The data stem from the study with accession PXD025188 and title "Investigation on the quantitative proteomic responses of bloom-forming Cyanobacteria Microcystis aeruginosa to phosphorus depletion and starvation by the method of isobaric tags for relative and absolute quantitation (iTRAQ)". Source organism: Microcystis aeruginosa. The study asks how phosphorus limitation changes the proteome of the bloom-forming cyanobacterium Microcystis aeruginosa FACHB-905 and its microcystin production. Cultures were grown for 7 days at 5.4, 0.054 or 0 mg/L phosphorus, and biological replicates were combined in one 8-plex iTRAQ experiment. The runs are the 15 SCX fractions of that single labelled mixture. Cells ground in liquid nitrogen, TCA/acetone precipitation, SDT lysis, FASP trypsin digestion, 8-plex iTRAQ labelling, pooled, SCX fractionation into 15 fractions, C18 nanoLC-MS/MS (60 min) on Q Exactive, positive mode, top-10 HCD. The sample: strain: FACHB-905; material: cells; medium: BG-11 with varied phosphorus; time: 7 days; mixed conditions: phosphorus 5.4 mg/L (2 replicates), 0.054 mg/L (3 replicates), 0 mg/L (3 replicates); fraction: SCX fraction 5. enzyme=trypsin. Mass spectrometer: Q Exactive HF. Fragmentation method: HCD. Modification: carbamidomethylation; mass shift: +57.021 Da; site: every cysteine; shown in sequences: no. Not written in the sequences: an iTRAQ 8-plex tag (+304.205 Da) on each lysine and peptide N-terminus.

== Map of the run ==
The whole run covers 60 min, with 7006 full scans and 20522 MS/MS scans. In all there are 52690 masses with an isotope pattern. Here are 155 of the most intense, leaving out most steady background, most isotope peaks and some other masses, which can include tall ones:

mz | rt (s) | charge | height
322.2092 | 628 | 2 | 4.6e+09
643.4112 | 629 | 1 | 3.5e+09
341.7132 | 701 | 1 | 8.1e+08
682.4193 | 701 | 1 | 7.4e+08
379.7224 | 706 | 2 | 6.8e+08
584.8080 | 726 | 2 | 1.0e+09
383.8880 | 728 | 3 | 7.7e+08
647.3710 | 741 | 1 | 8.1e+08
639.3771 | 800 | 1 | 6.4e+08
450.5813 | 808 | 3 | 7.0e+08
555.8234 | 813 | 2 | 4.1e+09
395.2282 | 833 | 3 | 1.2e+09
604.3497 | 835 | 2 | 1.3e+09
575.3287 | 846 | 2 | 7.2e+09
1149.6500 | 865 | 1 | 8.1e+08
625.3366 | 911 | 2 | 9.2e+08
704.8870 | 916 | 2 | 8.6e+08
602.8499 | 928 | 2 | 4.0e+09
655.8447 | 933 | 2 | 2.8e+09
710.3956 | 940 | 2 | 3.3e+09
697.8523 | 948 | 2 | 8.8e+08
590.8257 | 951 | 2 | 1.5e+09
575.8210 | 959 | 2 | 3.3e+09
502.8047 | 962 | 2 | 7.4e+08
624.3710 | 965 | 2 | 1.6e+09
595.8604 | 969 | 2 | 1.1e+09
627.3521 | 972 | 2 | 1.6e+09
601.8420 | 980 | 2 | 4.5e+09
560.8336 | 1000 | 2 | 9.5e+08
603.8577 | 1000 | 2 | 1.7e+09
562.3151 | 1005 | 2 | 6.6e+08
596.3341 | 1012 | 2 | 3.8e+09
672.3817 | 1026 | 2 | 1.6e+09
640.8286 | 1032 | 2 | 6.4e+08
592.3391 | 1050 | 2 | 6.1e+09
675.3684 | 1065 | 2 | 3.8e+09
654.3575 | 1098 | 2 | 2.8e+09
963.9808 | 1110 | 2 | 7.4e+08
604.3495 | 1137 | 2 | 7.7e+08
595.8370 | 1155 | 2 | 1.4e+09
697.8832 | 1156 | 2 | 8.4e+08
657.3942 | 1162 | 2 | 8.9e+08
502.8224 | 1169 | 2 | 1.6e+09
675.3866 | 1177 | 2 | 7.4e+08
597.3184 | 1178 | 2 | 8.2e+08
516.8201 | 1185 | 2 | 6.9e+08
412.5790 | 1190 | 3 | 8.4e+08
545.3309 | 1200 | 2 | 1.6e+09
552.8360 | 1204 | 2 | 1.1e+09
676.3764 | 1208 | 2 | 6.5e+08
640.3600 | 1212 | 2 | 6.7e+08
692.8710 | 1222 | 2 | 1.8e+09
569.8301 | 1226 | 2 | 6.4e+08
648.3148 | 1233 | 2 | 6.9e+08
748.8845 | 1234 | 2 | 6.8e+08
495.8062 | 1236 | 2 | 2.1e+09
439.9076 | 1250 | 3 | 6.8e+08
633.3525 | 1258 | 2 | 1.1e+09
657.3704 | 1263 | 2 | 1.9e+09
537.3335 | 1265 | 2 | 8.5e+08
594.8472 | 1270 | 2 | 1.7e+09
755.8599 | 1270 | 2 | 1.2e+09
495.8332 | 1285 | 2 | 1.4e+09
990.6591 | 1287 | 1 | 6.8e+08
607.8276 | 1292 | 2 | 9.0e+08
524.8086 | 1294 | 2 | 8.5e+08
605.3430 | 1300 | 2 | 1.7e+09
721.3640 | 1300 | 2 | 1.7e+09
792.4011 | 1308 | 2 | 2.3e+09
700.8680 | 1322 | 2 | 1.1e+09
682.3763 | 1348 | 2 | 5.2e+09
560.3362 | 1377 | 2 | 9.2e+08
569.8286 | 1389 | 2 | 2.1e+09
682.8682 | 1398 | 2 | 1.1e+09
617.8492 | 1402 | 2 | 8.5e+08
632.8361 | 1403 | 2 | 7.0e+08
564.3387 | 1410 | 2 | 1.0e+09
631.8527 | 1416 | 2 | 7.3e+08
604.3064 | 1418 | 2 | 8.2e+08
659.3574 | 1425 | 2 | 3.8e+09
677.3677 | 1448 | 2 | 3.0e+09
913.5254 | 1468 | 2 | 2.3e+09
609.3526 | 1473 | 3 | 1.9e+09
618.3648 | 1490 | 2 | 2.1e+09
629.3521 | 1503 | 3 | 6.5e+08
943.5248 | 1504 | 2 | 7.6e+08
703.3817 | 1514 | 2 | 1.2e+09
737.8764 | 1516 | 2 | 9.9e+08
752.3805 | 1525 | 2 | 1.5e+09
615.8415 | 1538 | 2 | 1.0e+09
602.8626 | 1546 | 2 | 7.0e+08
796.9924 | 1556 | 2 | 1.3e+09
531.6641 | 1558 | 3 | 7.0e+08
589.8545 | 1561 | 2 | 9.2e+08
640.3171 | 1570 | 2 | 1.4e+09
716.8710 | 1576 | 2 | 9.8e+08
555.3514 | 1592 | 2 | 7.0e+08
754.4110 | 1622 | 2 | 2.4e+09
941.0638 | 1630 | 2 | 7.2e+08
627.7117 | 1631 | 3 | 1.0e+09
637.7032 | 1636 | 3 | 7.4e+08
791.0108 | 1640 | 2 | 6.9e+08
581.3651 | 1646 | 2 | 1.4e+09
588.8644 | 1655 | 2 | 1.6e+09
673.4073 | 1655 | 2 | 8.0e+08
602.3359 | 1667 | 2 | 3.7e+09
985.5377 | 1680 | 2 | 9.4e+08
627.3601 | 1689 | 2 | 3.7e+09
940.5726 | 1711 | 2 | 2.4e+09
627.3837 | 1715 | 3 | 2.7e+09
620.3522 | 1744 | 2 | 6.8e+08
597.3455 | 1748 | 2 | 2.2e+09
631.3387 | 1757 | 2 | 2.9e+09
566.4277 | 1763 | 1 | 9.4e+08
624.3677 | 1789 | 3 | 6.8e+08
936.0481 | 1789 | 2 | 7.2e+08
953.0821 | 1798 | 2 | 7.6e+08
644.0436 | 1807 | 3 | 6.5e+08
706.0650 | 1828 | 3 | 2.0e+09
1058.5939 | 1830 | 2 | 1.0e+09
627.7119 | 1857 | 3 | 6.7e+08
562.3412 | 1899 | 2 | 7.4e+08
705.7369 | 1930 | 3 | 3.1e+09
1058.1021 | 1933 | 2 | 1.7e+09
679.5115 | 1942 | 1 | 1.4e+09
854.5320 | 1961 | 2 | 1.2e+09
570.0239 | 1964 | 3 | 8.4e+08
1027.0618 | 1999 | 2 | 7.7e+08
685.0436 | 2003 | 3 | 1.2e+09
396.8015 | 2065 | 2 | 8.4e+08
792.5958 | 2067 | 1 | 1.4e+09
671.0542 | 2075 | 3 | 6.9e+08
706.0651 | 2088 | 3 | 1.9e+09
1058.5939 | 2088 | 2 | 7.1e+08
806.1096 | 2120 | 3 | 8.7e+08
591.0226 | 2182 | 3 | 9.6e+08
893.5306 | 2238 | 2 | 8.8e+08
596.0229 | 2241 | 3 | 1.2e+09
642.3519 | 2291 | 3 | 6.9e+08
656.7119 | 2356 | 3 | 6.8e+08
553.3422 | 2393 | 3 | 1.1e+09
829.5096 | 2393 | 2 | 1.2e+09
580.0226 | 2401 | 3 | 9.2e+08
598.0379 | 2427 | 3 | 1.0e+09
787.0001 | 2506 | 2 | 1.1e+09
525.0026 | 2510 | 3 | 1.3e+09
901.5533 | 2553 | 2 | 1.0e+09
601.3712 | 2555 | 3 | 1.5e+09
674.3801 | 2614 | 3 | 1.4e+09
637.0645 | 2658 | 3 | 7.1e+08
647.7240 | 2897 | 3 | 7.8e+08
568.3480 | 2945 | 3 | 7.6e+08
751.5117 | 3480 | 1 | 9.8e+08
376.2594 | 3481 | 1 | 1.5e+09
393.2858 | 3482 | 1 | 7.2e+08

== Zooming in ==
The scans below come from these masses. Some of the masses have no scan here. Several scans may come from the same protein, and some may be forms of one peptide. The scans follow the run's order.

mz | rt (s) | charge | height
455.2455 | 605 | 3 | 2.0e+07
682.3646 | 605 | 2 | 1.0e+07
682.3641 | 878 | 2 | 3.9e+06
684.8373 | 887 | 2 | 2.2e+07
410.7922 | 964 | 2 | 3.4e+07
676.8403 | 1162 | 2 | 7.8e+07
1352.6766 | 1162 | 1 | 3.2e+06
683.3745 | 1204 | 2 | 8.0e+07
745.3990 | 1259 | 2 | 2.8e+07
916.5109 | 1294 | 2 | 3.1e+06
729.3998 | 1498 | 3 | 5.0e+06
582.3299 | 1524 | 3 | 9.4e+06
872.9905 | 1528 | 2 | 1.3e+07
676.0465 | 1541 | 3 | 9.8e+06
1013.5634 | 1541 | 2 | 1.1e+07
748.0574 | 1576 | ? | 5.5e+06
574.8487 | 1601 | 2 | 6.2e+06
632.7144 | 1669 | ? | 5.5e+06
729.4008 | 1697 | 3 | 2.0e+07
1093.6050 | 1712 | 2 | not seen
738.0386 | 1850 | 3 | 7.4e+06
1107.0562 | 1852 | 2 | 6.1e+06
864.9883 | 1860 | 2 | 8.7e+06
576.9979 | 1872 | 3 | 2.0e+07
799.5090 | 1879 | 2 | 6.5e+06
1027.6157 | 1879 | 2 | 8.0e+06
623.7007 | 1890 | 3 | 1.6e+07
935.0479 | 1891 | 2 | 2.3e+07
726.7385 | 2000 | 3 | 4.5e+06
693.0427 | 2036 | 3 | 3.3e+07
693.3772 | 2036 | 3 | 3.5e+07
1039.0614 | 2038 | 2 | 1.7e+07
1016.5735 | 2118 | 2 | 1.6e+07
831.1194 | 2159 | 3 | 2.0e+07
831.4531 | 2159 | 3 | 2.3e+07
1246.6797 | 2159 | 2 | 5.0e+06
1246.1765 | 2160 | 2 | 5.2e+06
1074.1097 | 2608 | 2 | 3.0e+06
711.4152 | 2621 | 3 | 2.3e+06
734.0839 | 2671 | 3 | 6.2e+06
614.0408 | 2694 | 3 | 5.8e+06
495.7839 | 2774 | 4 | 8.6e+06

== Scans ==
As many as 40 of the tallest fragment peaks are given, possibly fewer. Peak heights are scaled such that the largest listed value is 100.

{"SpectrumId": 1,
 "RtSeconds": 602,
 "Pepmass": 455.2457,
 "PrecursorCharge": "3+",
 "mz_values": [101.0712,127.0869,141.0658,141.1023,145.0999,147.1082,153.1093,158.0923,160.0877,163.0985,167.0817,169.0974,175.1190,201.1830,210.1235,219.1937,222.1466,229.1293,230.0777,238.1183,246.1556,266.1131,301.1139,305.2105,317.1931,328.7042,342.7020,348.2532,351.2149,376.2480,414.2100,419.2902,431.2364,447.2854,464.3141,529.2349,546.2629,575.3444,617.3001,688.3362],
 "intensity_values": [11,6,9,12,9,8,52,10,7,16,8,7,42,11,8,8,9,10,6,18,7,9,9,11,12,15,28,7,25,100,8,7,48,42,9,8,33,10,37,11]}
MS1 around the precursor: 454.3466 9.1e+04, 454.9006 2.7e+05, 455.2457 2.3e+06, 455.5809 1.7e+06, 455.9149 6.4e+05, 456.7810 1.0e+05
Annotation: 175.1190 is y(1); 246.1556 is y(2); 317.1931 is y(3); 431.2364 is y(4); 546.2629 is y(5); 617.3001 is y(6); 688.3362 is y(7); 376.2480 is b(1); 447.2854 is b(2); 575.3444 is b(3); 158.0923 is y(1)-NH3; 229.1293 is y(2)-NH3; 414.2100 is y(4)-NH3; 529.2349 is y(5)-NH3; 348.2532 is a(1); 419.2902 is a(2); 230.0777 is int(DN); 301.1139 is int(ADN); 101.0712 is imm Q; 305.2105 is whole tag
Potential peptides:
  AAQTAADNAAR, 0.99
Source protein: Small ribosomal subunit protein uS11 (rpsK, B0JY39)

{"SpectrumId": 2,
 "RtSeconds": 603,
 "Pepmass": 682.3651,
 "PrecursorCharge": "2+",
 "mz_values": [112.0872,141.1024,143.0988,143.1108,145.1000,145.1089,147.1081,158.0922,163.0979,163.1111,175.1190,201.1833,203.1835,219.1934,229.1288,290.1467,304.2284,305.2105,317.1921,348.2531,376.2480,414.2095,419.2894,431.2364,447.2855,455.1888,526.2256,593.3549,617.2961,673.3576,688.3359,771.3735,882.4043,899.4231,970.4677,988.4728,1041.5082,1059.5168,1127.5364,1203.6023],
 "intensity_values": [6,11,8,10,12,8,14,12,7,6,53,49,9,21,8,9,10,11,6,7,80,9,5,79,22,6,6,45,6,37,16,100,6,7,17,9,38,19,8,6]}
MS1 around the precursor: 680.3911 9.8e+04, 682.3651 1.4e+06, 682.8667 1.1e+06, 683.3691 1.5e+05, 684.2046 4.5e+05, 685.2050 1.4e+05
Same neutral mass as scan 1, in a different charge state and at about the same time. Shared peaks include that scan's b(1), b(2), y(1), y(3), y(4), y(6) and y(7).
Annotation: 175.1190 is y(1); 317.1921 is y(3); 431.2364 is y(4); 617.2961 is y(6); 688.3359 is y(7); 988.4728 is y(10); 376.2480 is b(1); 447.2855 is b(2); 158.0922 is y(1)-NH3; 229.1288 is y(2)-NH3; 414.2095 is y(4)-NH3; 771.3735 is y(8)-H2O; 899.4231 is y(9)-H2O; 970.4677 is y(10)-H2O; 348.2531 is a(1); 419.2894 is a(2); 673.3576 is parent-H2O++; 112.0872 is imm R-NH3; 305.2105 is whole tag
Potential peptides:
  AAQTAADNAAR, 0.99
Source protein: Small ribosomal subunit protein uS11 (rpsK, B0JY39)

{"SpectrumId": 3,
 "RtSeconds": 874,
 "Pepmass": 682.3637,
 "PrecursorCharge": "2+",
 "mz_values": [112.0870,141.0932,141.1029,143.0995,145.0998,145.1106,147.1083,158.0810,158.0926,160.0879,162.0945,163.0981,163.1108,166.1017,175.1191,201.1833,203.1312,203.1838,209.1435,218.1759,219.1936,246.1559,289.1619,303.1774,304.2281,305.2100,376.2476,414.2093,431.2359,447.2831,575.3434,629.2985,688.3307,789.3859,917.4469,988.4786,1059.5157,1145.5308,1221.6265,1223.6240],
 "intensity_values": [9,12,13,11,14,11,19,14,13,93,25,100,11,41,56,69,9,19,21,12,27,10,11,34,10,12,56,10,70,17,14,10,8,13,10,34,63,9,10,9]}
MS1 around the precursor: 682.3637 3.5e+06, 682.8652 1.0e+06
Same neutral mass as scan 1, in a different charge state, but 5 min later. The peaks in common include that scan's b(1), b(2), b(3), y(1), y(2), y(4) and y(7).
Annotation: 175.1191 is y(1); 246.1559 is y(2); 431.2359 is y(4); 688.3307 is y(7); 789.3859 is y(8); 917.4469 is y(9); 988.4786 is y(10); 376.2476 is b(1); 447.2831 is b(2); 575.3434 is b(3); 158.0926 is y(1)-NH3; 414.2093 is y(4)-NH3; 112.0870 is imm R-NH3; 305.2100 is whole tag
Potential peptides:
  AAQTAADNAAR, 0.99
Source protein: Small ribosomal subunit protein uS11 (rpsK, B0JY39)

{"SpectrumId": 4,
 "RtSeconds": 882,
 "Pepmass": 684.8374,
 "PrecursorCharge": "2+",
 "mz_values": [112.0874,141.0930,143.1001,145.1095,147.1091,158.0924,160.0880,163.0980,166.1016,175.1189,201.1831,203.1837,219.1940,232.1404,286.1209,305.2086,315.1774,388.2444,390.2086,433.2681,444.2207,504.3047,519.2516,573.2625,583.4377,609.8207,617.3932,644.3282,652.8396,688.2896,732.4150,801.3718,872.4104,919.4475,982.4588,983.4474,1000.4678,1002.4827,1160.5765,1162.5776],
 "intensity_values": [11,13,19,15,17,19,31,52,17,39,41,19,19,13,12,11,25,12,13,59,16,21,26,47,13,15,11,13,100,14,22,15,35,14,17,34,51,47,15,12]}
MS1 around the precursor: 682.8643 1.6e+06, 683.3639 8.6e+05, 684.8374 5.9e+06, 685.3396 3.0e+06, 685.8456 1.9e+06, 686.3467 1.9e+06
Annotation: 175.1189 is y(1); 232.1404 is y(2); 433.2681 is b(1); 504.3047 is b(2); 617.3932 is b(3); 732.4150 is b(4); 158.0924 is y(1)-NH3; 315.1774 is y(3)-CH4SO; 444.2207 is y(4)-CH4SO; 573.2625 is y(5)-CH4SO; 688.2896 is y(6)-CH4SO; 801.3718 is y(7)-CH4SO; 872.4104 is y(8)-CH4SO; 652.8396 is parent-CH4SO++; 112.0874 is imm R-NH3
Potential peptides:
  QAIDEEM(ox)GR, 0.99
Source protein: Pyruvate dehydrogenase E1 component beta subunit (acoB, B0JP73)

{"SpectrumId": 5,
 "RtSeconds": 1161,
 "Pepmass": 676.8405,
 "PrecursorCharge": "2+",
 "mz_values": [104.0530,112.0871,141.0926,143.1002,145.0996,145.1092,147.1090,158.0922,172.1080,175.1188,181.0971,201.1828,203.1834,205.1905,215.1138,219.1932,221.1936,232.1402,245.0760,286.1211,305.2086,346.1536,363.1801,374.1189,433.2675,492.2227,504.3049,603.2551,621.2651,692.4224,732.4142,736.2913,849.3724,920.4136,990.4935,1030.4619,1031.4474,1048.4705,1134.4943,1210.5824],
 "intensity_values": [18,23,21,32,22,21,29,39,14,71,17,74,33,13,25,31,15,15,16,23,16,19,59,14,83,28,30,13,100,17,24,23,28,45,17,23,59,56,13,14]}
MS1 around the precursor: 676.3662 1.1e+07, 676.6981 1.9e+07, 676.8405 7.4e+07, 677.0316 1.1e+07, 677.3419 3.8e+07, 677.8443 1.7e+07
Relative to scan 4, this peptide measures about 15.99 Da lighter. The peaks in common include that scan's b(1), b(2), b(4), y(1) and y(2).
Annotation: 175.1188 is y(1); 232.1402 is y(2); 363.1801 is y(3); 492.2227 is y(4); 621.2651 is y(5); 736.2913 is y(6); 849.3724 is y(7); 920.4136 is y(8); 433.2675 is b(1); 504.3049 is b(2); 732.4142 is b(4); 990.4935 is b(6); 158.0922 is y(1)-NH3; 215.1138 is y(2)-NH3; 346.1536 is y(3)-NH3; 603.2551 is y(5)-H2O; 245.0760 is int(DE); 374.1189 is int(DEE); 104.0530 is imm M; 112.0871 is imm R-NH3
Potential peptides:
  QAIDEEMGR, 0.99
Source protein: Pyruvate dehydrogenase E1 component beta subunit (acoB, B0JP73)

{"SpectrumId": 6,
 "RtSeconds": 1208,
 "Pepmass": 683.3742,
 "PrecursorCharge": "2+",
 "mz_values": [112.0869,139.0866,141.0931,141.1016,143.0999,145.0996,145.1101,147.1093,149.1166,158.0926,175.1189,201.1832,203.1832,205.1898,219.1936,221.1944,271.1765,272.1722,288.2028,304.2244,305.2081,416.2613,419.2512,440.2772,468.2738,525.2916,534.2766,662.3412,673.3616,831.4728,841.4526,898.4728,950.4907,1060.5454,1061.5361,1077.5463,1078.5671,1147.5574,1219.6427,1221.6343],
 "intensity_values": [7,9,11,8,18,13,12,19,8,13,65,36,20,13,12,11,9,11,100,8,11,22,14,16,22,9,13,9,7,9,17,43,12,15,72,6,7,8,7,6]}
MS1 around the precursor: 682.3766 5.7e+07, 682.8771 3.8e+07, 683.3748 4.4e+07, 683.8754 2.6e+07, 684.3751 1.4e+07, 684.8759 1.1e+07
Annotation: 175.1189 is y(1); 288.2028 is y(2); 416.2613 is y(4); 673.3616 is y(7); 841.4526 is y(9); 898.4728 is y(10); 468.2738 is b(1); 525.2916 is b(2); 950.4907 is b(7); 158.0926 is y(1)-NH3; 271.1765 is y(2)-NH3; 1060.5454 is b(9)-H2O; 440.2772 is a(1); 112.0869 is imm R-NH3
Potential peptides:
  YGPAAGEAGLR, 0.99
Source protein: Aminotransferase (aspC, B0JMS6)

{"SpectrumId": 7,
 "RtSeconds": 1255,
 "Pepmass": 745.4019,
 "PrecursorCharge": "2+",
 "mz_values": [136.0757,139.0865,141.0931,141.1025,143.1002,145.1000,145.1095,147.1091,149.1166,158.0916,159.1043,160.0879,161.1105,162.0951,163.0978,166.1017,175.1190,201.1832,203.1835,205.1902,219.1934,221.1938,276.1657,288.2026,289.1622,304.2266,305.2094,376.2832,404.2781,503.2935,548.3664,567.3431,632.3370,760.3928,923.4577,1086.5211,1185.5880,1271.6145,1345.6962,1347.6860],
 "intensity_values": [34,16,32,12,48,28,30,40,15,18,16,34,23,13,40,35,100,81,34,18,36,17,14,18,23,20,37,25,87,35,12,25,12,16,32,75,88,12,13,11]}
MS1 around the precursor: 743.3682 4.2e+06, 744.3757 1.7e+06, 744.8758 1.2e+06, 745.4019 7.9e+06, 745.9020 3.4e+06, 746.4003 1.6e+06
Annotation: 175.1190 is y(1); 288.2026 is y(2); 503.2935 is y(4); 632.3370 is y(5); 760.3928 is y(6); 923.4577 is y(7); 1086.5211 is y(8); 404.2781 is b(1); 567.3431 is b(2); 158.0916 is y(1)-NH3; 376.2832 is a(1); 136.0757 is imm Y
Potential peptides:
  VYYQENTIR, 0.99
Source protein: arsenite-transporting ATPase (MAE_37190, B0JNW1)

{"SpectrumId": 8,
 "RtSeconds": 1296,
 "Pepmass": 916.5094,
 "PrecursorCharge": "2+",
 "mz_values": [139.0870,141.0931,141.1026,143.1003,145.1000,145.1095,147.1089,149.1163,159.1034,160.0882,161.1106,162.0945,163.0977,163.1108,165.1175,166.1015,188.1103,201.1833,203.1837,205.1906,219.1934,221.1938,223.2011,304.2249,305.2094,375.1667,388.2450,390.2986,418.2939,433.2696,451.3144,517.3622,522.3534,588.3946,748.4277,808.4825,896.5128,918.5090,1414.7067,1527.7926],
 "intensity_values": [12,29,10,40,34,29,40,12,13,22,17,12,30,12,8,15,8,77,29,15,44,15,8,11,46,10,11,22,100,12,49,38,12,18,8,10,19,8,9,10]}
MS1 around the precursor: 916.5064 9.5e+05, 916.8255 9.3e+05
Annotation: 451.3144 is y(1); 522.3534 is y(2); 896.5128 is y(5); 1414.7067 is y(10); 418.2939 is b(1); 517.3622 is b(2); 588.3946 is b(3); 748.4277 is b(4); 918.5090 is b(6)-H2O; 390.2986 is a(1); 375.1667 is int(PYN); 305.2094 is whole tag
Potential peptides:
  IVACSTPYNAK, 0.99
Source protein: Pyruvate dehydrogenase E1 component beta subunit (acoB, B0JP73)

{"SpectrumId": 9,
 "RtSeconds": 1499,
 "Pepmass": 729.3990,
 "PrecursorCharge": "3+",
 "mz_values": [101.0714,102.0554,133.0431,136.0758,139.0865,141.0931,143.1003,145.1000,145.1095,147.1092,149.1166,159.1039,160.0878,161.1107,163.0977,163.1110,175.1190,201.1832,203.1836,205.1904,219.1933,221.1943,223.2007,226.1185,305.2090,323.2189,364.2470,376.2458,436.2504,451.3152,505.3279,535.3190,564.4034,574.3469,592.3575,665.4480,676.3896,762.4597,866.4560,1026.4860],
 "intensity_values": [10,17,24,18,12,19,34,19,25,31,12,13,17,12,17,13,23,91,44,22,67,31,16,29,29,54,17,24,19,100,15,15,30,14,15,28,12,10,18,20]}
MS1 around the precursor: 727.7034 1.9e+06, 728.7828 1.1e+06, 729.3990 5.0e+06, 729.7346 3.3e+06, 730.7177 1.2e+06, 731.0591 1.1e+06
Annotation: 451.3152 is y(1); 564.4034 is y(2); 665.4480 is y(3); 505.3279 is b(2); 592.3575 is b(3); 762.4597 is b(5); 574.3469 is b(3)-H2O; 364.2470 is a(1); 101.0714 is imm Q; 102.0554 is imm E; 133.0431 is imm C(cam); 305.2090 is whole tag
Potential peptides:
  SLSLGQECDNLTIK, 0.90
Source protein: BRCT domain-containing protein (MAE_39950, B0JQU8)

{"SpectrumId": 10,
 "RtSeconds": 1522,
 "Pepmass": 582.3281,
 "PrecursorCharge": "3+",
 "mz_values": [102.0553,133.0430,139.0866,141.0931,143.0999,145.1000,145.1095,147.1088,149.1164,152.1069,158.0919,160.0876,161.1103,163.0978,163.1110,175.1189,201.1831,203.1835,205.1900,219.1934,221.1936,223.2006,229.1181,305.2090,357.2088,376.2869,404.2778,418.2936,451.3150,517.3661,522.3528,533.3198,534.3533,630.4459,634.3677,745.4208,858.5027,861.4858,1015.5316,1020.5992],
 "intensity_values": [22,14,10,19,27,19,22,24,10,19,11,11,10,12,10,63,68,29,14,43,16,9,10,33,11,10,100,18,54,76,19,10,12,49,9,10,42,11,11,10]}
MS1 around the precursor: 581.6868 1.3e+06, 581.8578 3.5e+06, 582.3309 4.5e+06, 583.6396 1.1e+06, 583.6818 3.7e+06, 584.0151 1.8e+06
Annotation: 451.3150 is y(1); 404.2778 is b(1); 517.3661 is b(2); 630.4459 is b(3); 534.3533 is y(2)-CH4SO; 376.2869 is a(1); 102.0553 is imm E; 133.0430 is imm C(cam)
Potential peptides:
  VIIVEECM(ox)K, 0.98
Source protein: Pyruvate dehydrogenase E1 component beta subunit (acoB, B0JP73)

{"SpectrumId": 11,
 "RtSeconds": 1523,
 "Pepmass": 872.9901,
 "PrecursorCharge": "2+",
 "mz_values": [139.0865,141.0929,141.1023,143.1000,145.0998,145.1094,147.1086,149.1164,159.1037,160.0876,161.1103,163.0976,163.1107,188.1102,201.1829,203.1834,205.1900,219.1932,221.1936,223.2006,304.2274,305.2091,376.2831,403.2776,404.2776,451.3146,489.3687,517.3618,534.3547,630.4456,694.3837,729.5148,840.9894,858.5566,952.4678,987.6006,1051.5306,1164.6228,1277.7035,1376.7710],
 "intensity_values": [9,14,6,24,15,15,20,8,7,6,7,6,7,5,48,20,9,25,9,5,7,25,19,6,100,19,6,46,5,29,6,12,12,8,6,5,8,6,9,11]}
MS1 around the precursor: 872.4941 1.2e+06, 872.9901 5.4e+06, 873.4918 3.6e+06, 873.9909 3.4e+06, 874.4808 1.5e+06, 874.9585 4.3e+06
Same neutral mass as scan 10, at another charge and at about the same time. The peaks in common include that scan's b(1), b(2), b(3) and y(1).
Annotation: 451.3146 is y(1); 404.2776 is b(1); 517.3618 is b(2); 630.4456 is b(3); 729.5148 is b(4); 858.5566 is b(5); 987.6006 is b(6); 534.3547 is y(2)-CH4SO; 694.3837 is y(3)-CH4SO; 952.4678 is y(5)-CH4SO; 1051.5306 is y(6)-CH4SO; 1164.6228 is y(7)-CH4SO; 1277.7035 is y(8)-CH4SO; 376.2831 is a(1); 489.3687 is a(2); 840.9894 is parent-CH4SO++; 305.2091 is whole tag
Potential peptides:
  VIIVEECM(ox)K, 0.99
Source protein: Pyruvate dehydrogenase E1 component beta subunit (acoB, B0JP73)

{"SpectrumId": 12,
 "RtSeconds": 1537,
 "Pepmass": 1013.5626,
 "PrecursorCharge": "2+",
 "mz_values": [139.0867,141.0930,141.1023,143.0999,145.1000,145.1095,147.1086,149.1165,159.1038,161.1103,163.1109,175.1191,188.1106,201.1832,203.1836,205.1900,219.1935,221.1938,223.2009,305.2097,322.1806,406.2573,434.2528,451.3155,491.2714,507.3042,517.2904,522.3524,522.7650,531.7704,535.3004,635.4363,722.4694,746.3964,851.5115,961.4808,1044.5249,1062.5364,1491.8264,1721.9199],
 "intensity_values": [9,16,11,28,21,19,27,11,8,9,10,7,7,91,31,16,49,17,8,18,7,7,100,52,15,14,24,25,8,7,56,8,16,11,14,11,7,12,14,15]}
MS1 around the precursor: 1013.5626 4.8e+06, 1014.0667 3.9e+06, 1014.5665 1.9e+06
Annotation: 451.3155 is y(1); 522.3524 is y(2); 635.4363 is y(3); 722.4694 is y(4); 851.5115 is y(5); 1491.8264 is y(11); 434.2528 is b(1); 535.3004 is b(2); 746.3964 is b(4); 961.4808 is b(6); 1062.5364 is b(7); 517.2904 is b(2)-H2O; 1044.5249 is b(7)-H2O; 406.2573 is a(1); 507.3042 is a(2); 305.2097 is whole tag
Potential peptides:
  ETPNTNTIESLAK, 0.99
Source protein: Proline--tRNA ligase (proS, B0JTD7)

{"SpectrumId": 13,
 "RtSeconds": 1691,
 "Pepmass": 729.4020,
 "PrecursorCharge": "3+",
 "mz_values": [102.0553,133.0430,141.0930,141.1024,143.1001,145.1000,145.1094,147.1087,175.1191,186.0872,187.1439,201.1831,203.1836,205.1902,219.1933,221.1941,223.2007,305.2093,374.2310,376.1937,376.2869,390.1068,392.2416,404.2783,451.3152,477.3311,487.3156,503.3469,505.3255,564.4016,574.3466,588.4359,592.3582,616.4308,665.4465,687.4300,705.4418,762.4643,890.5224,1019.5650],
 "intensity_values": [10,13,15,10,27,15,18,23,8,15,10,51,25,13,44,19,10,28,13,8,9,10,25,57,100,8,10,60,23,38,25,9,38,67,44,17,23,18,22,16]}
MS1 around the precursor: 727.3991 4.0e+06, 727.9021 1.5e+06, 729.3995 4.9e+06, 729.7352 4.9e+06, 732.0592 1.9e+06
The same precursor as scan 9, but 3 min later. Recurring here: that scan's b(2), b(3), b(5), y(1), y(2) and y(3).
Annotation: 451.3152 is y(1); 564.4016 is y(2); 665.4465 is y(3); 392.2416 is b(1); 505.3255 is b(2); 592.3582 is b(3); 705.4418 is b(4); 762.4643 is b(5); 890.5224 is b(6); 1019.5650 is b(7); 487.3156 is b(2)-H2O; 574.3466 is b(3)-H2O; 687.4300 is b(4)-H2O; 477.3311 is a(2); 186.0872 is int(GQ); 390.1068 is int(CDN); 102.0553 is imm E; 133.0430 is imm C(cam); 305.2093 is whole tag
Potential peptides:
  SLSLGQECDNLTIK, 0.99
Source protein: BRCT domain-containing protein (MAE_39950, B0JQU8)

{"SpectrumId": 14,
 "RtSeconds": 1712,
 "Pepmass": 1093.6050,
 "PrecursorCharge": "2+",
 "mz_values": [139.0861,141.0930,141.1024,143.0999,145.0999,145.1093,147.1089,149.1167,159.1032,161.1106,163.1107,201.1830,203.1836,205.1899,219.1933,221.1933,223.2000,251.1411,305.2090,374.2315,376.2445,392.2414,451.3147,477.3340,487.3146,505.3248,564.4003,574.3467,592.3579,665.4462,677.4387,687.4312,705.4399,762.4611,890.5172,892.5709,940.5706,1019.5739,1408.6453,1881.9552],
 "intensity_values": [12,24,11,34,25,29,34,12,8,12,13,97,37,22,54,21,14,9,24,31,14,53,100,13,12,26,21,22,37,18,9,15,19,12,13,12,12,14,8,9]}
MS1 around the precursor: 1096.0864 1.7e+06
The same neutral mass as scan 13, at another charge and at about the same time. Recurring here: scan 13's b(2), b(3), b(4), b(5), b(6), y(1), y(2) and y(3).
Annotation: 451.3147 is y(1); 564.4003 is y(2); 665.4462 is y(3); 892.5709 is y(5); 392.2414 is b(1); 505.3248 is b(2); 592.3579 is b(3); 705.4399 is b(4); 762.4611 is b(5); 890.5172 is b(6); 1408.6453 is b(10); 487.3146 is b(2)-H2O; 574.3467 is b(3)-H2O; 687.4312 is b(4)-H2O; 477.3340 is a(2); 305.2090 is whole tag
Potential peptides:
  SLSLGQECDNLTIK, 0.90
Source protein: BRCT domain-containing protein (MAE_39950, B0JQU8)

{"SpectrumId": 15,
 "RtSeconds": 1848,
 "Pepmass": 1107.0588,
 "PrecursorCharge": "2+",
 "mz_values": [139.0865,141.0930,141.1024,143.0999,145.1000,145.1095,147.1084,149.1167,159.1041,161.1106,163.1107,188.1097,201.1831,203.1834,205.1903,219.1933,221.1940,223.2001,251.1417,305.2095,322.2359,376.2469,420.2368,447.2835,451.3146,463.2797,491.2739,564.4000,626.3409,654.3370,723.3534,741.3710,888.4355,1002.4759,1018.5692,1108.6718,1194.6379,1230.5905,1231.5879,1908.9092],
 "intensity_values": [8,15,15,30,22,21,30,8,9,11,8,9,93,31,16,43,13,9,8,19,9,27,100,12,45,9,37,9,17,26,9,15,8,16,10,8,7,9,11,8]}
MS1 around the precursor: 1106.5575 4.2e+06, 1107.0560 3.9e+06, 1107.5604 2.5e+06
Annotation: 451.3146 is y(1); 564.4000 is y(2); 420.2368 is b(1); 491.2739 is b(2); 654.3370 is b(3); 741.3710 is b(4); 888.4355 is b(5); 1002.4759 is b(6); 1230.5905 is b(8); 723.3534 is b(4)-H2O; 463.2797 is a(2); 626.3409 is a(3); 305.2095 is whole tag; 1231.5879 is b(8) iso1
Potential peptides:
  DAYSFNLDEECLK isolated at M+1, 0.99
Source protein: Proline--tRNA ligase (proS, B0JTD7)

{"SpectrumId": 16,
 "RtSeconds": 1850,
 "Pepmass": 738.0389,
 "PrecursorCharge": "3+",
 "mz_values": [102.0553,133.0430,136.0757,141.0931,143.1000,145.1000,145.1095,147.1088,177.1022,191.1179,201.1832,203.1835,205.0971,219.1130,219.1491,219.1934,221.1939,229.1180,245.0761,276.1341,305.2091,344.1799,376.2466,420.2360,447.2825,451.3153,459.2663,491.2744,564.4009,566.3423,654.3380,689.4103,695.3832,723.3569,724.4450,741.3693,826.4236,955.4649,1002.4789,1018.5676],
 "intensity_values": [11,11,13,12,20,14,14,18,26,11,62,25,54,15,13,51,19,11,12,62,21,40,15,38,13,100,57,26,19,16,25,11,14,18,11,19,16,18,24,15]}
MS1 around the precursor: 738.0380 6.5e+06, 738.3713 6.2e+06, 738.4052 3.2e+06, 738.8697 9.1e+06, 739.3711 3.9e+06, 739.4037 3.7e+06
Annotation: 451.3153 is y(1); 564.4009 is y(2); 420.2360 is b(1); 491.2744 is b(2); 654.3380 is b(3); 741.3693 is b(4); 1002.4789 is b(6); 723.3569 is b(4)-H2O; 102.0553 is imm E; 133.0430 is imm C(cam); 136.0757 is imm Y; 305.2091 is whole tag
Potential peptides:
  DAYSFNLDEECLK, 0.99
Source protein: Proline--tRNA ligase (proS, B0JTD7)

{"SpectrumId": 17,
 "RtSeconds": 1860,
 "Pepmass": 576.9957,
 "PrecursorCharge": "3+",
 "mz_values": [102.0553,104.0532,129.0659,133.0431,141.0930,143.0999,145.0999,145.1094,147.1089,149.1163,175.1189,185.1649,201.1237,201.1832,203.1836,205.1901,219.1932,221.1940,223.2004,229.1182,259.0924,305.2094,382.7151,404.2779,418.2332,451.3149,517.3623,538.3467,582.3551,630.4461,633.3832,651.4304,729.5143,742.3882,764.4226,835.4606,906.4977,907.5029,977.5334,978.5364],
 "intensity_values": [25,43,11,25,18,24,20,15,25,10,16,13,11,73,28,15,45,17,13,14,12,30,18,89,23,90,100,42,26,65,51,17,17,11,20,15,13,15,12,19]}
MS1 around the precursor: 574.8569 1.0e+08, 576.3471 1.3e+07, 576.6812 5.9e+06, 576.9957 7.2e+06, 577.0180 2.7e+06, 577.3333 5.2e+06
Against scan 10, the neutral mass is about 16.00 Da lighter. Recurring here: scan 10's b(1), b(2), b(3) and y(1).
Annotation: 451.3149 is y(1); 582.3551 is y(2); 742.3882 is y(3); 404.2779 is b(1); 517.3623 is b(2); 630.4461 is b(3); 729.5143 is b(4); 102.0553 is imm E; 104.0532 is imm M; 133.0431 is imm C(cam); 305.2094 is whole tag
Potential peptides:
  VIIVEECMK, 0.99
Source protein: Pyruvate dehydrogenase E1 component beta subunit (acoB, B0JP73)
Apparently also in the isolation window: TLNMAAAVISK [z=3] - 538.3467 is y(2); 633.3832 is b(3); 651.4304 is y(3); 764.4226 is b(4); 835.4606 is b(5); 906.4977 is b(6); 977.5334 is b(7)

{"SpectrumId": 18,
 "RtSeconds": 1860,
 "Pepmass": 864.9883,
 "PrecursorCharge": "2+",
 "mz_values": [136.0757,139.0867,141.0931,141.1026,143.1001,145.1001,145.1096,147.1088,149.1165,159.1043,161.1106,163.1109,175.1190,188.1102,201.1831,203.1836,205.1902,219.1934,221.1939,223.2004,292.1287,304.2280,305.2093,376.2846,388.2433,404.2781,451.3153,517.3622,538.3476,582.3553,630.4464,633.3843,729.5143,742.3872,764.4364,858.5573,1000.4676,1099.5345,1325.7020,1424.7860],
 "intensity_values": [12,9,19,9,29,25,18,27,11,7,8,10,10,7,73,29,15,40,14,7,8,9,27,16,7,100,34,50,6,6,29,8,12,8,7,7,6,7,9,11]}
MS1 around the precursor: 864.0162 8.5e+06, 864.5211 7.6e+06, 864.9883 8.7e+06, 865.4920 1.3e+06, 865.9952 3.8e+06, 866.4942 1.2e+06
The same neutral mass as scan 17, in a different charge state and at about the same time. Shared peaks include that scan's b(1), b(2), b(3), b(4), y(1), y(2) and y(3).
Annotation: 451.3153 is y(1); 582.3553 is y(2); 742.3872 is y(3); 1000.4676 is y(5); 1099.5345 is y(6); 1325.7020 is y(8); 404.2781 is b(1); 517.3622 is b(2); 630.4464 is b(3); 729.5143 is b(4); 858.5573 is b(5); 376.2846 is a(1); 305.2093 is whole tag
Potential peptides:
  VIIVEECMK, 0.90
Source protein: Pyruvate dehydrogenase E1 component beta subunit (acoB, B0JP73)

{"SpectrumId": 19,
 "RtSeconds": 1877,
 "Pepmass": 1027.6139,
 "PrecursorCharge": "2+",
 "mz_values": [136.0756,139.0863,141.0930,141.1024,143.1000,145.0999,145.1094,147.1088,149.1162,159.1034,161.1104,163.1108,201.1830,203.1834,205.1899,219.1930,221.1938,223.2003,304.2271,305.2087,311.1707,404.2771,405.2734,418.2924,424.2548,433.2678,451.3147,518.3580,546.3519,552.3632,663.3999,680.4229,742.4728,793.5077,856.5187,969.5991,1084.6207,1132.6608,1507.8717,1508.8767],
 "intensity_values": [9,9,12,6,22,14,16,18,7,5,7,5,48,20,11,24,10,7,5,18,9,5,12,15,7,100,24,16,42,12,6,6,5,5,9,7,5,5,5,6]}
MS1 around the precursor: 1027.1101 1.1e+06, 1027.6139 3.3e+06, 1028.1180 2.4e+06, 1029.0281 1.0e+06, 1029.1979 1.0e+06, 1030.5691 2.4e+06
Annotation: 451.3147 is y(1); 552.3632 is y(2); 680.4229 is y(3); 793.5077 is y(4); 1084.6207 is y(6); 1507.8717 is y(10); 433.2678 is b(1); 546.3519 is b(2); 742.4728 is b(4); 856.5187 is b(5); 969.5991 is b(6); 1132.6608 is b(7); 663.3999 is y(3)-NH3; 405.2734 is a(1); 518.3580 is a(2); 311.1707 is int(PVN); 424.2548 is int(LPVN); 136.0756 is imm Y; 305.2087 is whole tag; 1508.8767 is y(10) iso1
Potential peptides:
  QLPVNLYQIQTK isolated at M+1, 0.99
Source protein: Proline--tRNA ligase (proS, B0JTD7)

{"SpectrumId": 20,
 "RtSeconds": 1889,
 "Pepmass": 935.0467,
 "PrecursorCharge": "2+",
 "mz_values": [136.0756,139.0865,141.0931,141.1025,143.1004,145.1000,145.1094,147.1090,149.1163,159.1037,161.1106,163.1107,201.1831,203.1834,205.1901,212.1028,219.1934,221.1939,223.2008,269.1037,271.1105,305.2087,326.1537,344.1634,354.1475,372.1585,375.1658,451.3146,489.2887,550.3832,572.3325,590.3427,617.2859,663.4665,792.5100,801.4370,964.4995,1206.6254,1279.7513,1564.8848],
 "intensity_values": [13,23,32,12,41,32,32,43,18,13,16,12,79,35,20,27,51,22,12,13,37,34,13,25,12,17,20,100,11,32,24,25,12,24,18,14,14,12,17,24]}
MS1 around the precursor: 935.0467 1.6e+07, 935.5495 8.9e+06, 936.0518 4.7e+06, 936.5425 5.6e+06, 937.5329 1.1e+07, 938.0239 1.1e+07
Annotation: 451.3146 is y(1); 550.3832 is y(2); 663.4665 is y(3); 792.5100 is y(4); 1279.7513 is y(8); 590.3427 is b(3); 801.4370 is b(5); 964.4995 is b(6); 1206.6254 is b(8); 572.3325 is b(3)-H2O; 375.1658 is int(PNY); 617.2859 is int(PNYLE); 136.0756 is imm Y; 305.2087 is whole tag
Potential peptides:
  PSTPNYLELVK, 0.99
Source protein: RNA-binding protein like (MAE_57600, B0JI20)

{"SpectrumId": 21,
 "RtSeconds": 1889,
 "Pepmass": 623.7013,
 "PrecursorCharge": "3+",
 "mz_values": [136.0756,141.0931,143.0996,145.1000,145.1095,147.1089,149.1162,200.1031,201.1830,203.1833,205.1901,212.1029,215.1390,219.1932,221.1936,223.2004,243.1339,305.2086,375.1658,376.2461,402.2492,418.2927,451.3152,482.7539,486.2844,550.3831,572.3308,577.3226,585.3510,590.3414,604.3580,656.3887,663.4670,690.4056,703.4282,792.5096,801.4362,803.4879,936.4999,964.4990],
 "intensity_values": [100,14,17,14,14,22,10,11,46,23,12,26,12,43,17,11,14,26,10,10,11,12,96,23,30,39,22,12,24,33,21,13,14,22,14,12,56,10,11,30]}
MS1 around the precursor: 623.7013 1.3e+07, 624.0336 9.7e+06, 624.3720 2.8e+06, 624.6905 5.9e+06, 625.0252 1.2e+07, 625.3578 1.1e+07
Same neutral mass as scan 20, in a different charge state and at about the same time. The peaks in common include that scan's b(3), b(5), b(6), y(1), y(2), y(3) and y(4).
Annotation: 451.3152 is y(1); 550.3831 is y(2); 663.4670 is y(3); 792.5096 is y(4); 590.3414 is b(3); 801.4362 is b(5); 964.4990 is b(6); 572.3308 is b(3)-H2O; 936.4999 is a(6); 212.1029 is int(PN); 215.1390 is int(LE-CO); 243.1339 is int(LE); 375.1658 is int(PNY); 136.0756 is imm Y; 305.2086 is whole tag
Potential peptides:
  PSTPNYLELVK, 0.99
Source protein: RNA-binding protein like (MAE_57600, B0JI20)

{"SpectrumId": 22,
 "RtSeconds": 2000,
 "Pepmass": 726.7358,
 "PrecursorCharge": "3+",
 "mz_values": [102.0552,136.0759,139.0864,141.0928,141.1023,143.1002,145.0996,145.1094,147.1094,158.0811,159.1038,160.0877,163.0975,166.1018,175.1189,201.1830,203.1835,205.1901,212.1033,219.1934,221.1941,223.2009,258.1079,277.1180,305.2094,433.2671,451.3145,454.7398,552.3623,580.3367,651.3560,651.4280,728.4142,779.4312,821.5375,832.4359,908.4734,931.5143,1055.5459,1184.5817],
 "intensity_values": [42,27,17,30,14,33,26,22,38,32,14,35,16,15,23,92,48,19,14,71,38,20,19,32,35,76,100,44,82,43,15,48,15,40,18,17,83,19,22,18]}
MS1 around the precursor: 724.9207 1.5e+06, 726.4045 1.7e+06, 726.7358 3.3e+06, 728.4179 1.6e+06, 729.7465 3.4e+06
Annotation: 451.3145 is y(1); 552.3623 is y(2); 651.4280 is y(3); 821.5375 is y(5); 433.2671 is b(1); 580.3367 is b(2); 779.4312 is b(4); 908.4734 is b(5); 1055.5459 is b(6); 1184.5817 is b(7); 102.0552 is imm E; 305.2094 is whole tag
Potential peptides:
  QFAQEFEATGIVTK isolated at M+1, 0.99
Source protein: MvdD-like pre-ATP grasp domain-containing protein (MAE_24090, B0JH79)

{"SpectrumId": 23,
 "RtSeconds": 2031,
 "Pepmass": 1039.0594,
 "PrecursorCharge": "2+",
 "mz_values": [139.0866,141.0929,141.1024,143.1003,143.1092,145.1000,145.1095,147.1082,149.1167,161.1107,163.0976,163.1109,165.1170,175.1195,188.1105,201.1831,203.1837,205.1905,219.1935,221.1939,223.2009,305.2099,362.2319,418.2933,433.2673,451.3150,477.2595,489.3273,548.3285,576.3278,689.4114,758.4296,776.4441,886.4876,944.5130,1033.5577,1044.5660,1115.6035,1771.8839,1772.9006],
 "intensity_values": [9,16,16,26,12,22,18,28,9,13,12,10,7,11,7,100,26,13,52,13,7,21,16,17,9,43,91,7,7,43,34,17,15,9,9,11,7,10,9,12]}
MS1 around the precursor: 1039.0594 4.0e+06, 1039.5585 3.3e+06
Annotation: 451.3150 is y(1); 886.4876 is y(6); 1044.5660 is y(8); 1115.6035 is y(9); 362.2319 is b(1); 477.2595 is b(2); 576.3278 is b(3); 689.4114 is b(4); 776.4441 is b(5); 1033.5577 is b(7); 758.4296 is b(5)-H2O; 944.5130 is b(6)-H2O; 548.3285 is a(3); 305.2099 is whole tag
Potential peptides:
  GDVISWASAGSSGFK, 0.99
Source protein: Small ribosomal subunit protein uS11 (rpsK, B0JY39)

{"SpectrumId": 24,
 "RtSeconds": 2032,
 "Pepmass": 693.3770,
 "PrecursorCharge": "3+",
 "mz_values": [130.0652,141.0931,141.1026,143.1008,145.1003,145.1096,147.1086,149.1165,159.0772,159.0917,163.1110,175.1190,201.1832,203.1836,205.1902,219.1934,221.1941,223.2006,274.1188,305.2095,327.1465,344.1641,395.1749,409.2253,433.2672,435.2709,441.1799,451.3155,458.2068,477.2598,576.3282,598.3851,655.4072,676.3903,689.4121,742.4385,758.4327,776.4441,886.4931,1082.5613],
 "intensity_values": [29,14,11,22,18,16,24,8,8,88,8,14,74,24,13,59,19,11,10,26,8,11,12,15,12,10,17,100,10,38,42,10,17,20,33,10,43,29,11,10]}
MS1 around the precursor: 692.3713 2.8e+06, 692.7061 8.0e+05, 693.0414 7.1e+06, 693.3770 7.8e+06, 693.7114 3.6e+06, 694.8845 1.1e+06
Annotation: 451.3155 is y(1); 598.3851 is y(2); 655.4072 is y(3); 742.4385 is y(4); 886.4931 is y(6); 477.2598 is b(2); 576.3282 is b(3); 689.4121 is b(4); 776.4441 is b(5); 758.4327 is b(5)-H2O; 159.0772 is int(AS); 274.1188 is int(SW); 159.0917 is imm W; 305.2095 is whole tag
Potential peptides:
  GDVISWASAGSSGFK isolated at M+1, 0.99
Source protein: Small ribosomal subunit protein uS11 (rpsK, B0JY39)

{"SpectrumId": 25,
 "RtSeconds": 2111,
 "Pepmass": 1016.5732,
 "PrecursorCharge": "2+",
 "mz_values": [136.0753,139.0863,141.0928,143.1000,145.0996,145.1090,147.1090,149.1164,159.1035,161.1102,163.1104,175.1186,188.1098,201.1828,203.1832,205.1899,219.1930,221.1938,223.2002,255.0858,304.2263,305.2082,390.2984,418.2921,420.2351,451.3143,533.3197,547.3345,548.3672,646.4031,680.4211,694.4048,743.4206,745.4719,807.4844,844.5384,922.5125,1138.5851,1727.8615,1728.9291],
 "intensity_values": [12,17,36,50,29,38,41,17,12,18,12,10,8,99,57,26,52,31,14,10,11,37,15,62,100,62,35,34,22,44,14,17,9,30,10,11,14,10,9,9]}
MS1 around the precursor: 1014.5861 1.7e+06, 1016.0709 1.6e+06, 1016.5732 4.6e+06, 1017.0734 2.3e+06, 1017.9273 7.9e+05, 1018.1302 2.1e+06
Annotation: 451.3143 is y(1); 743.4206 is y(3); 420.2351 is b(1); 533.3197 is b(2); 646.4031 is b(3); 745.4719 is b(4); 844.5384 is b(5); 136.0753 is imm Y; 305.2082 is whole tag
Potential peptides:
  DILVVSDEIYEK isolated at M+1, 0.99
Source protein: Aminotransferase (aspC, B0JMS6)

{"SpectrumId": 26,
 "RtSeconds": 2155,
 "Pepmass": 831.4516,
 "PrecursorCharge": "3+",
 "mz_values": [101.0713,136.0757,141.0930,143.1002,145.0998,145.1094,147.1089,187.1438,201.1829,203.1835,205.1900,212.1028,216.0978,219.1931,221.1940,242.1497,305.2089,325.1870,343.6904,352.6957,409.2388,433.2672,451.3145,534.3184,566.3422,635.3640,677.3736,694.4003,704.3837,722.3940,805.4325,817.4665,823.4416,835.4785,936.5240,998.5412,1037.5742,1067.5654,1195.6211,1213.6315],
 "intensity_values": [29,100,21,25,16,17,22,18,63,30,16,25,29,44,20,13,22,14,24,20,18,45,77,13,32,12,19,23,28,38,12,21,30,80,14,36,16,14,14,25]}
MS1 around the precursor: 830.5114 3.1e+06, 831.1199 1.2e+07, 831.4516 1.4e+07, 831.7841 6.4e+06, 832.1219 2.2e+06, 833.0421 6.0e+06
Annotation: 451.3145 is y(1); 566.3422 is y(2); 694.4003 is y(3); 823.4416 is y(4); 936.5240 is y(5); 1037.5742 is y(6); 433.2672 is b(1); 534.3184 is b(2); 635.3640 is b(3); 722.3940 is b(4); 835.4785 is b(5); 998.5412 is b(6); 1213.6315 is b(8); 677.3736 is y(3)-NH3; 805.4325 is y(4)-H2O; 704.3837 is b(4)-H2O; 817.4665 is b(5)-H2O; 1067.5654 is b(7)-H2O; 1195.6211 is b(8)-H2O; 216.0978 is int(SQ); 242.1497 is int(QI); 101.0713 is imm Q; 136.0757 is imm Y; 305.2089 is whole tag
Potential peptides:
  QTTSLYSQIQTLEQDK isolated at M+1, 0.99
Source protein: BRCT domain-containing protein (MAE_39950, B0JQU8)

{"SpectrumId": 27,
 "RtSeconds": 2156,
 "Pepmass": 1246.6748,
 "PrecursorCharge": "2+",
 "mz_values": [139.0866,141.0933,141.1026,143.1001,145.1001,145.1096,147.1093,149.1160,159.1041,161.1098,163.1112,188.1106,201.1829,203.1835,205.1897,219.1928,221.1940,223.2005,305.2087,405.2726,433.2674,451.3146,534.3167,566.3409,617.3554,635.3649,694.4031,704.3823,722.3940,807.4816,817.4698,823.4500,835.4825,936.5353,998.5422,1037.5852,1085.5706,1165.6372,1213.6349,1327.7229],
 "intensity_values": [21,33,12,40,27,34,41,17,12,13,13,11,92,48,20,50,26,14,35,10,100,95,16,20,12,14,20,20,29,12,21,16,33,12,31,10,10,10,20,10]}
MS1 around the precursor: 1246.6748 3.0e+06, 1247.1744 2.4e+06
Annotation: 451.3146 is y(1); 566.3409 is y(2); 694.4031 is y(3); 823.4500 is y(4); 936.5353 is y(5); 1037.5852 is y(6); 1165.6372 is y(7); 433.2674 is b(1); 534.3167 is b(2); 635.3649 is b(3); 722.3940 is b(4); 835.4825 is b(5); 998.5422 is b(6); 1085.5706 is b(7); 1213.6349 is b(8); 617.3554 is b(3)-H2O; 704.3823 is b(4)-H2O; 817.4698 is b(5)-H2O; 405.2726 is a(1); 807.4816 is a(5)
Potential peptides:
  QTTSLYSQIQTLEQDK isolated at M+1, 0.99
Source protein: BRCT domain-containing protein (MAE_39950, B0JQU8)

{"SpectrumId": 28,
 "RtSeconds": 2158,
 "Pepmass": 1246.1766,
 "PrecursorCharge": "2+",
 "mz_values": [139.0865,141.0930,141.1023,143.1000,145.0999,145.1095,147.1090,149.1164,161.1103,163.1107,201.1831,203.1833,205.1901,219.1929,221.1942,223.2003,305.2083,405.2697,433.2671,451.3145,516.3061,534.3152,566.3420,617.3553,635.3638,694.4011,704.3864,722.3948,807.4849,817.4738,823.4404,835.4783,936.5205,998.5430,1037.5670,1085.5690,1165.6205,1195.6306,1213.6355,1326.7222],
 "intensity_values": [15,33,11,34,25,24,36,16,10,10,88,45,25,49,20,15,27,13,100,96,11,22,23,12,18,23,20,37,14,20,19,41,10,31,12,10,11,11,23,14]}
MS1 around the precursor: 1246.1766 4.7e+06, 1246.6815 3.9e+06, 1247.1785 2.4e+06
Annotation: 451.3145 is y(1); 566.3420 is y(2); 694.4011 is y(3); 823.4404 is y(4); 936.5205 is y(5); 1037.5670 is y(6); 1165.6205 is y(7); 433.2671 is b(1); 534.3152 is b(2); 635.3638 is b(3); 722.3948 is b(4); 835.4783 is b(5); 998.5430 is b(6); 1085.5690 is b(7); 1213.6355 is b(8); 1326.7222 is b(9); 516.3061 is b(2)-H2O; 617.3553 is b(3)-H2O; 704.3864 is b(4)-H2O; 817.4738 is b(5)-H2O; 1195.6306 is b(8)-H2O; 405.2697 is a(1); 807.4849 is a(5); 305.2083 is whole tag
Potential peptides:
  QTTSLYSQIQTLEQDK, 0.99
Source protein: BRCT domain-containing protein (MAE_39950, B0JQU8)

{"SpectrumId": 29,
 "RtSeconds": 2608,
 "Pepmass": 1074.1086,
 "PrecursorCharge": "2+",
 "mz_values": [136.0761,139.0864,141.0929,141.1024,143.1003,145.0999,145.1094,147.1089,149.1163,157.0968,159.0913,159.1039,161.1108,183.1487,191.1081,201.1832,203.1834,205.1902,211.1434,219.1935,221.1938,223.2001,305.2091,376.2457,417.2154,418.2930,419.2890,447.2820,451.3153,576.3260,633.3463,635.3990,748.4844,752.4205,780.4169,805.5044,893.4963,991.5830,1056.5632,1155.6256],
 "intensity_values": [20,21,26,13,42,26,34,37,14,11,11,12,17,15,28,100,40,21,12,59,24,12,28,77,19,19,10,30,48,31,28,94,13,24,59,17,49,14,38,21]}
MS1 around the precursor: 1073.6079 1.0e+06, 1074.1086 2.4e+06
Annotation: no assignments
Potential peptides: unassigned

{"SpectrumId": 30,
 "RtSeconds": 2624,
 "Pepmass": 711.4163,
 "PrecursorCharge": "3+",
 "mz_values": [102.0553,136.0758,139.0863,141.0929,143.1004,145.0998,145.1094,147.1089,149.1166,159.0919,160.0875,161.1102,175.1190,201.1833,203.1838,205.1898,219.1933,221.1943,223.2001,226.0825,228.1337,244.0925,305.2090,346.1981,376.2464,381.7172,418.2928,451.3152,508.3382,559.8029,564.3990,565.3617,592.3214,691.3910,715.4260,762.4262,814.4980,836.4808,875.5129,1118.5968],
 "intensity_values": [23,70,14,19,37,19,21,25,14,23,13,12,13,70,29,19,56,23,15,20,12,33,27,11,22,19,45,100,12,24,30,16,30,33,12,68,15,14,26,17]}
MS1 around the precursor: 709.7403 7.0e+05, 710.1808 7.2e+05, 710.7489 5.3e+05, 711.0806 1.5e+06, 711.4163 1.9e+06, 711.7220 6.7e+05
Annotation: 451.3152 is y(1); 564.3990 is y(2); 814.4980 is y(4); 376.2464 is b(1); 592.3214 is b(3); 691.3910 is b(4); 762.4262 is b(5); 875.5129 is b(6); 1118.5968 is b(8); 102.0553 is imm E; 136.0758 is imm Y; 305.2090 is whole tag
Potential peptides:
  ASEVAINEVVSYLK isolated at M+2, 0.99
Source protein: Proline--tRNA ligase (proS, B0JTD7)

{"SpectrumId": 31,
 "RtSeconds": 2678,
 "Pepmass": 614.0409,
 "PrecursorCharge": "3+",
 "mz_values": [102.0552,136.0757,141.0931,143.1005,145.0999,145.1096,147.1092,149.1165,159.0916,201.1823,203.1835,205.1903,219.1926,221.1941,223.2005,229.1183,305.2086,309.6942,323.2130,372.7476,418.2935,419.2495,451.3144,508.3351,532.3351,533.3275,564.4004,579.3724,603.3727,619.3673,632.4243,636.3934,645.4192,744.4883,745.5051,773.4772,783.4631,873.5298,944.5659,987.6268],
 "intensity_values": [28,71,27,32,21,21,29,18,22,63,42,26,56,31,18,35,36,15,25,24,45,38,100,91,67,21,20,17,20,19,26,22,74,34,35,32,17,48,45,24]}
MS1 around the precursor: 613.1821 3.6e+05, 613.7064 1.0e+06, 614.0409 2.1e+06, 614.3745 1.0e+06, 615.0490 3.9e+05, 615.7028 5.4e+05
Annotation: no assignments
Potential peptides: none found

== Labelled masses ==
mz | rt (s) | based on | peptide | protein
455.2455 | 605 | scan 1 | AAQTAADNAAR | rpsK
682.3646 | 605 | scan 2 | AAQTAADNAAR | rpsK
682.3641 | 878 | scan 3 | AAQTAADNAAR | rpsK
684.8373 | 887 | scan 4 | QAIDEEM(ox)GR | acoB
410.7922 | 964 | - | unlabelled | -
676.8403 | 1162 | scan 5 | QAIDEEMGR | acoB
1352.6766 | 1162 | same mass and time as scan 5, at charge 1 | QAIDEEMGR | acoB
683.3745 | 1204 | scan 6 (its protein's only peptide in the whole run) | YGPAAGEAGLR | aspC (rests on one peptide)
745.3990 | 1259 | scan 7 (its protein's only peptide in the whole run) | VYYQENTIR | arsenite-transporting ATPase (B0JNW1) (rests on one peptide)
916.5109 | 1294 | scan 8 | IVACSTPYNAK | acoB
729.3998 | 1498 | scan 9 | SLSLGQECDNLTIK | BRCT domain-containing protein (B0JQU8)
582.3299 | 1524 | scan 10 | VIIVEECM(ox)K | acoB
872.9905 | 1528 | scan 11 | VIIVEECM(ox)K | acoB
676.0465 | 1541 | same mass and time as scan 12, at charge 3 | ETPNTNTIESLAK | proS
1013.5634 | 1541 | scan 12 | ETPNTNTIESLAK | proS
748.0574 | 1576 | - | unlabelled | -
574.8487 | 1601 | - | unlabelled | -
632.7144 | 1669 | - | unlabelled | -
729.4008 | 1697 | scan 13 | SLSLGQECDNLTIK | BRCT domain-containing protein (B0JQU8)
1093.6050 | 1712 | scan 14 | SLSLGQECDNLTIK | BRCT domain-containing protein (B0JQU8)
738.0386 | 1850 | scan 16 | DAYSFNLDEECLK | proS
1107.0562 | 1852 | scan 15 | DAYSFNLDEECLK isolated at M+1 | proS
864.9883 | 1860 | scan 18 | VIIVEECMK | acoB
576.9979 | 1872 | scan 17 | VIIVEECMK | acoB
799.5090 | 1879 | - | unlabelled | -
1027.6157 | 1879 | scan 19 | QLPVNLYQIQTK isolated at M+1 | proS
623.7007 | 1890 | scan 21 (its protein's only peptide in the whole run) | PSTPNYLELVK | RNA-binding protein like (B0JI20) (rests on one peptide)
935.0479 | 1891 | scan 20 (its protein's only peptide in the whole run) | PSTPNYLELVK | RNA-binding protein like (B0JI20) (rests on one peptide)
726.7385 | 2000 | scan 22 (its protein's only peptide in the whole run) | QFAQEFEATGIVTK isolated at M+1 | MvdD-like pre-ATP grasp domain-containing protein (B0JH79) (rests on one peptide)
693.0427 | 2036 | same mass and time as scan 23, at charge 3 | GDVISWASAGSSGFK | rpsK
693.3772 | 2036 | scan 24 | GDVISWASAGSSGFK isolated at M+1 | rpsK
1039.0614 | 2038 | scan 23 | GDVISWASAGSSGFK | rpsK
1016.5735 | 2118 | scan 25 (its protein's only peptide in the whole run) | DILVVSDEIYEK isolated at M+1 | aspC (rests on one peptide)
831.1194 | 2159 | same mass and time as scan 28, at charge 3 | QTTSLYSQIQTLEQDK | BRCT domain-containing protein (B0JQU8)
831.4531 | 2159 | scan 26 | QTTSLYSQIQTLEQDK isolated at M+1 | BRCT domain-containing protein (B0JQU8)
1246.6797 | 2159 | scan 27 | QTTSLYSQIQTLEQDK isolated at M+1 | BRCT domain-containing protein (B0JQU8)
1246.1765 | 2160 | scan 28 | QTTSLYSQIQTLEQDK | BRCT domain-containing protein (B0JQU8)
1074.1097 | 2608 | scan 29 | unlabelled | -
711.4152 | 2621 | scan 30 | ASEVAINEVVSYLK isolated at M+2 | proS
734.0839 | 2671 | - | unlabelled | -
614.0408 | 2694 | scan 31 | unlabelled | -
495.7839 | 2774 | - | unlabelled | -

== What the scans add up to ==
- Scans 1, 2, 3, 23 and 24: 2 peptides of Small ribosomal subunit protein uS11 (rpsK, B0JY39). These scans cover residues 40-54 and 63-73 of its 130 residues.
- Scans 4, 5, 8, 10, 11, 17 and 18: 3 peptides of Pyruvate dehydrogenase E1 component beta subunit (acoB, B0JP73). These scans cover residues 12-20, 145-155 and 256-264 of its 327 residues.
- Scans 6 and 25: 2 peptides of Aminotransferase (aspC, B0JMS6). These scans cover residues 63-73 and 196-207 of its 387 residues.
- Scans 9, 13, 14, 26, 27 and 28: 2 peptides of BRCT domain-containing protein (MAE_39950, B0JQU8). These scans cover residues 163-178 and 268-281 of its 654 residues.
- Scans 12, 15, 16, 19 and 30: 4 peptides of Proline--tRNA ligase (proS, B0JTD7). These scans cover residues 130-141, 162-174, 258-270 and 580-593 of its 603 residues.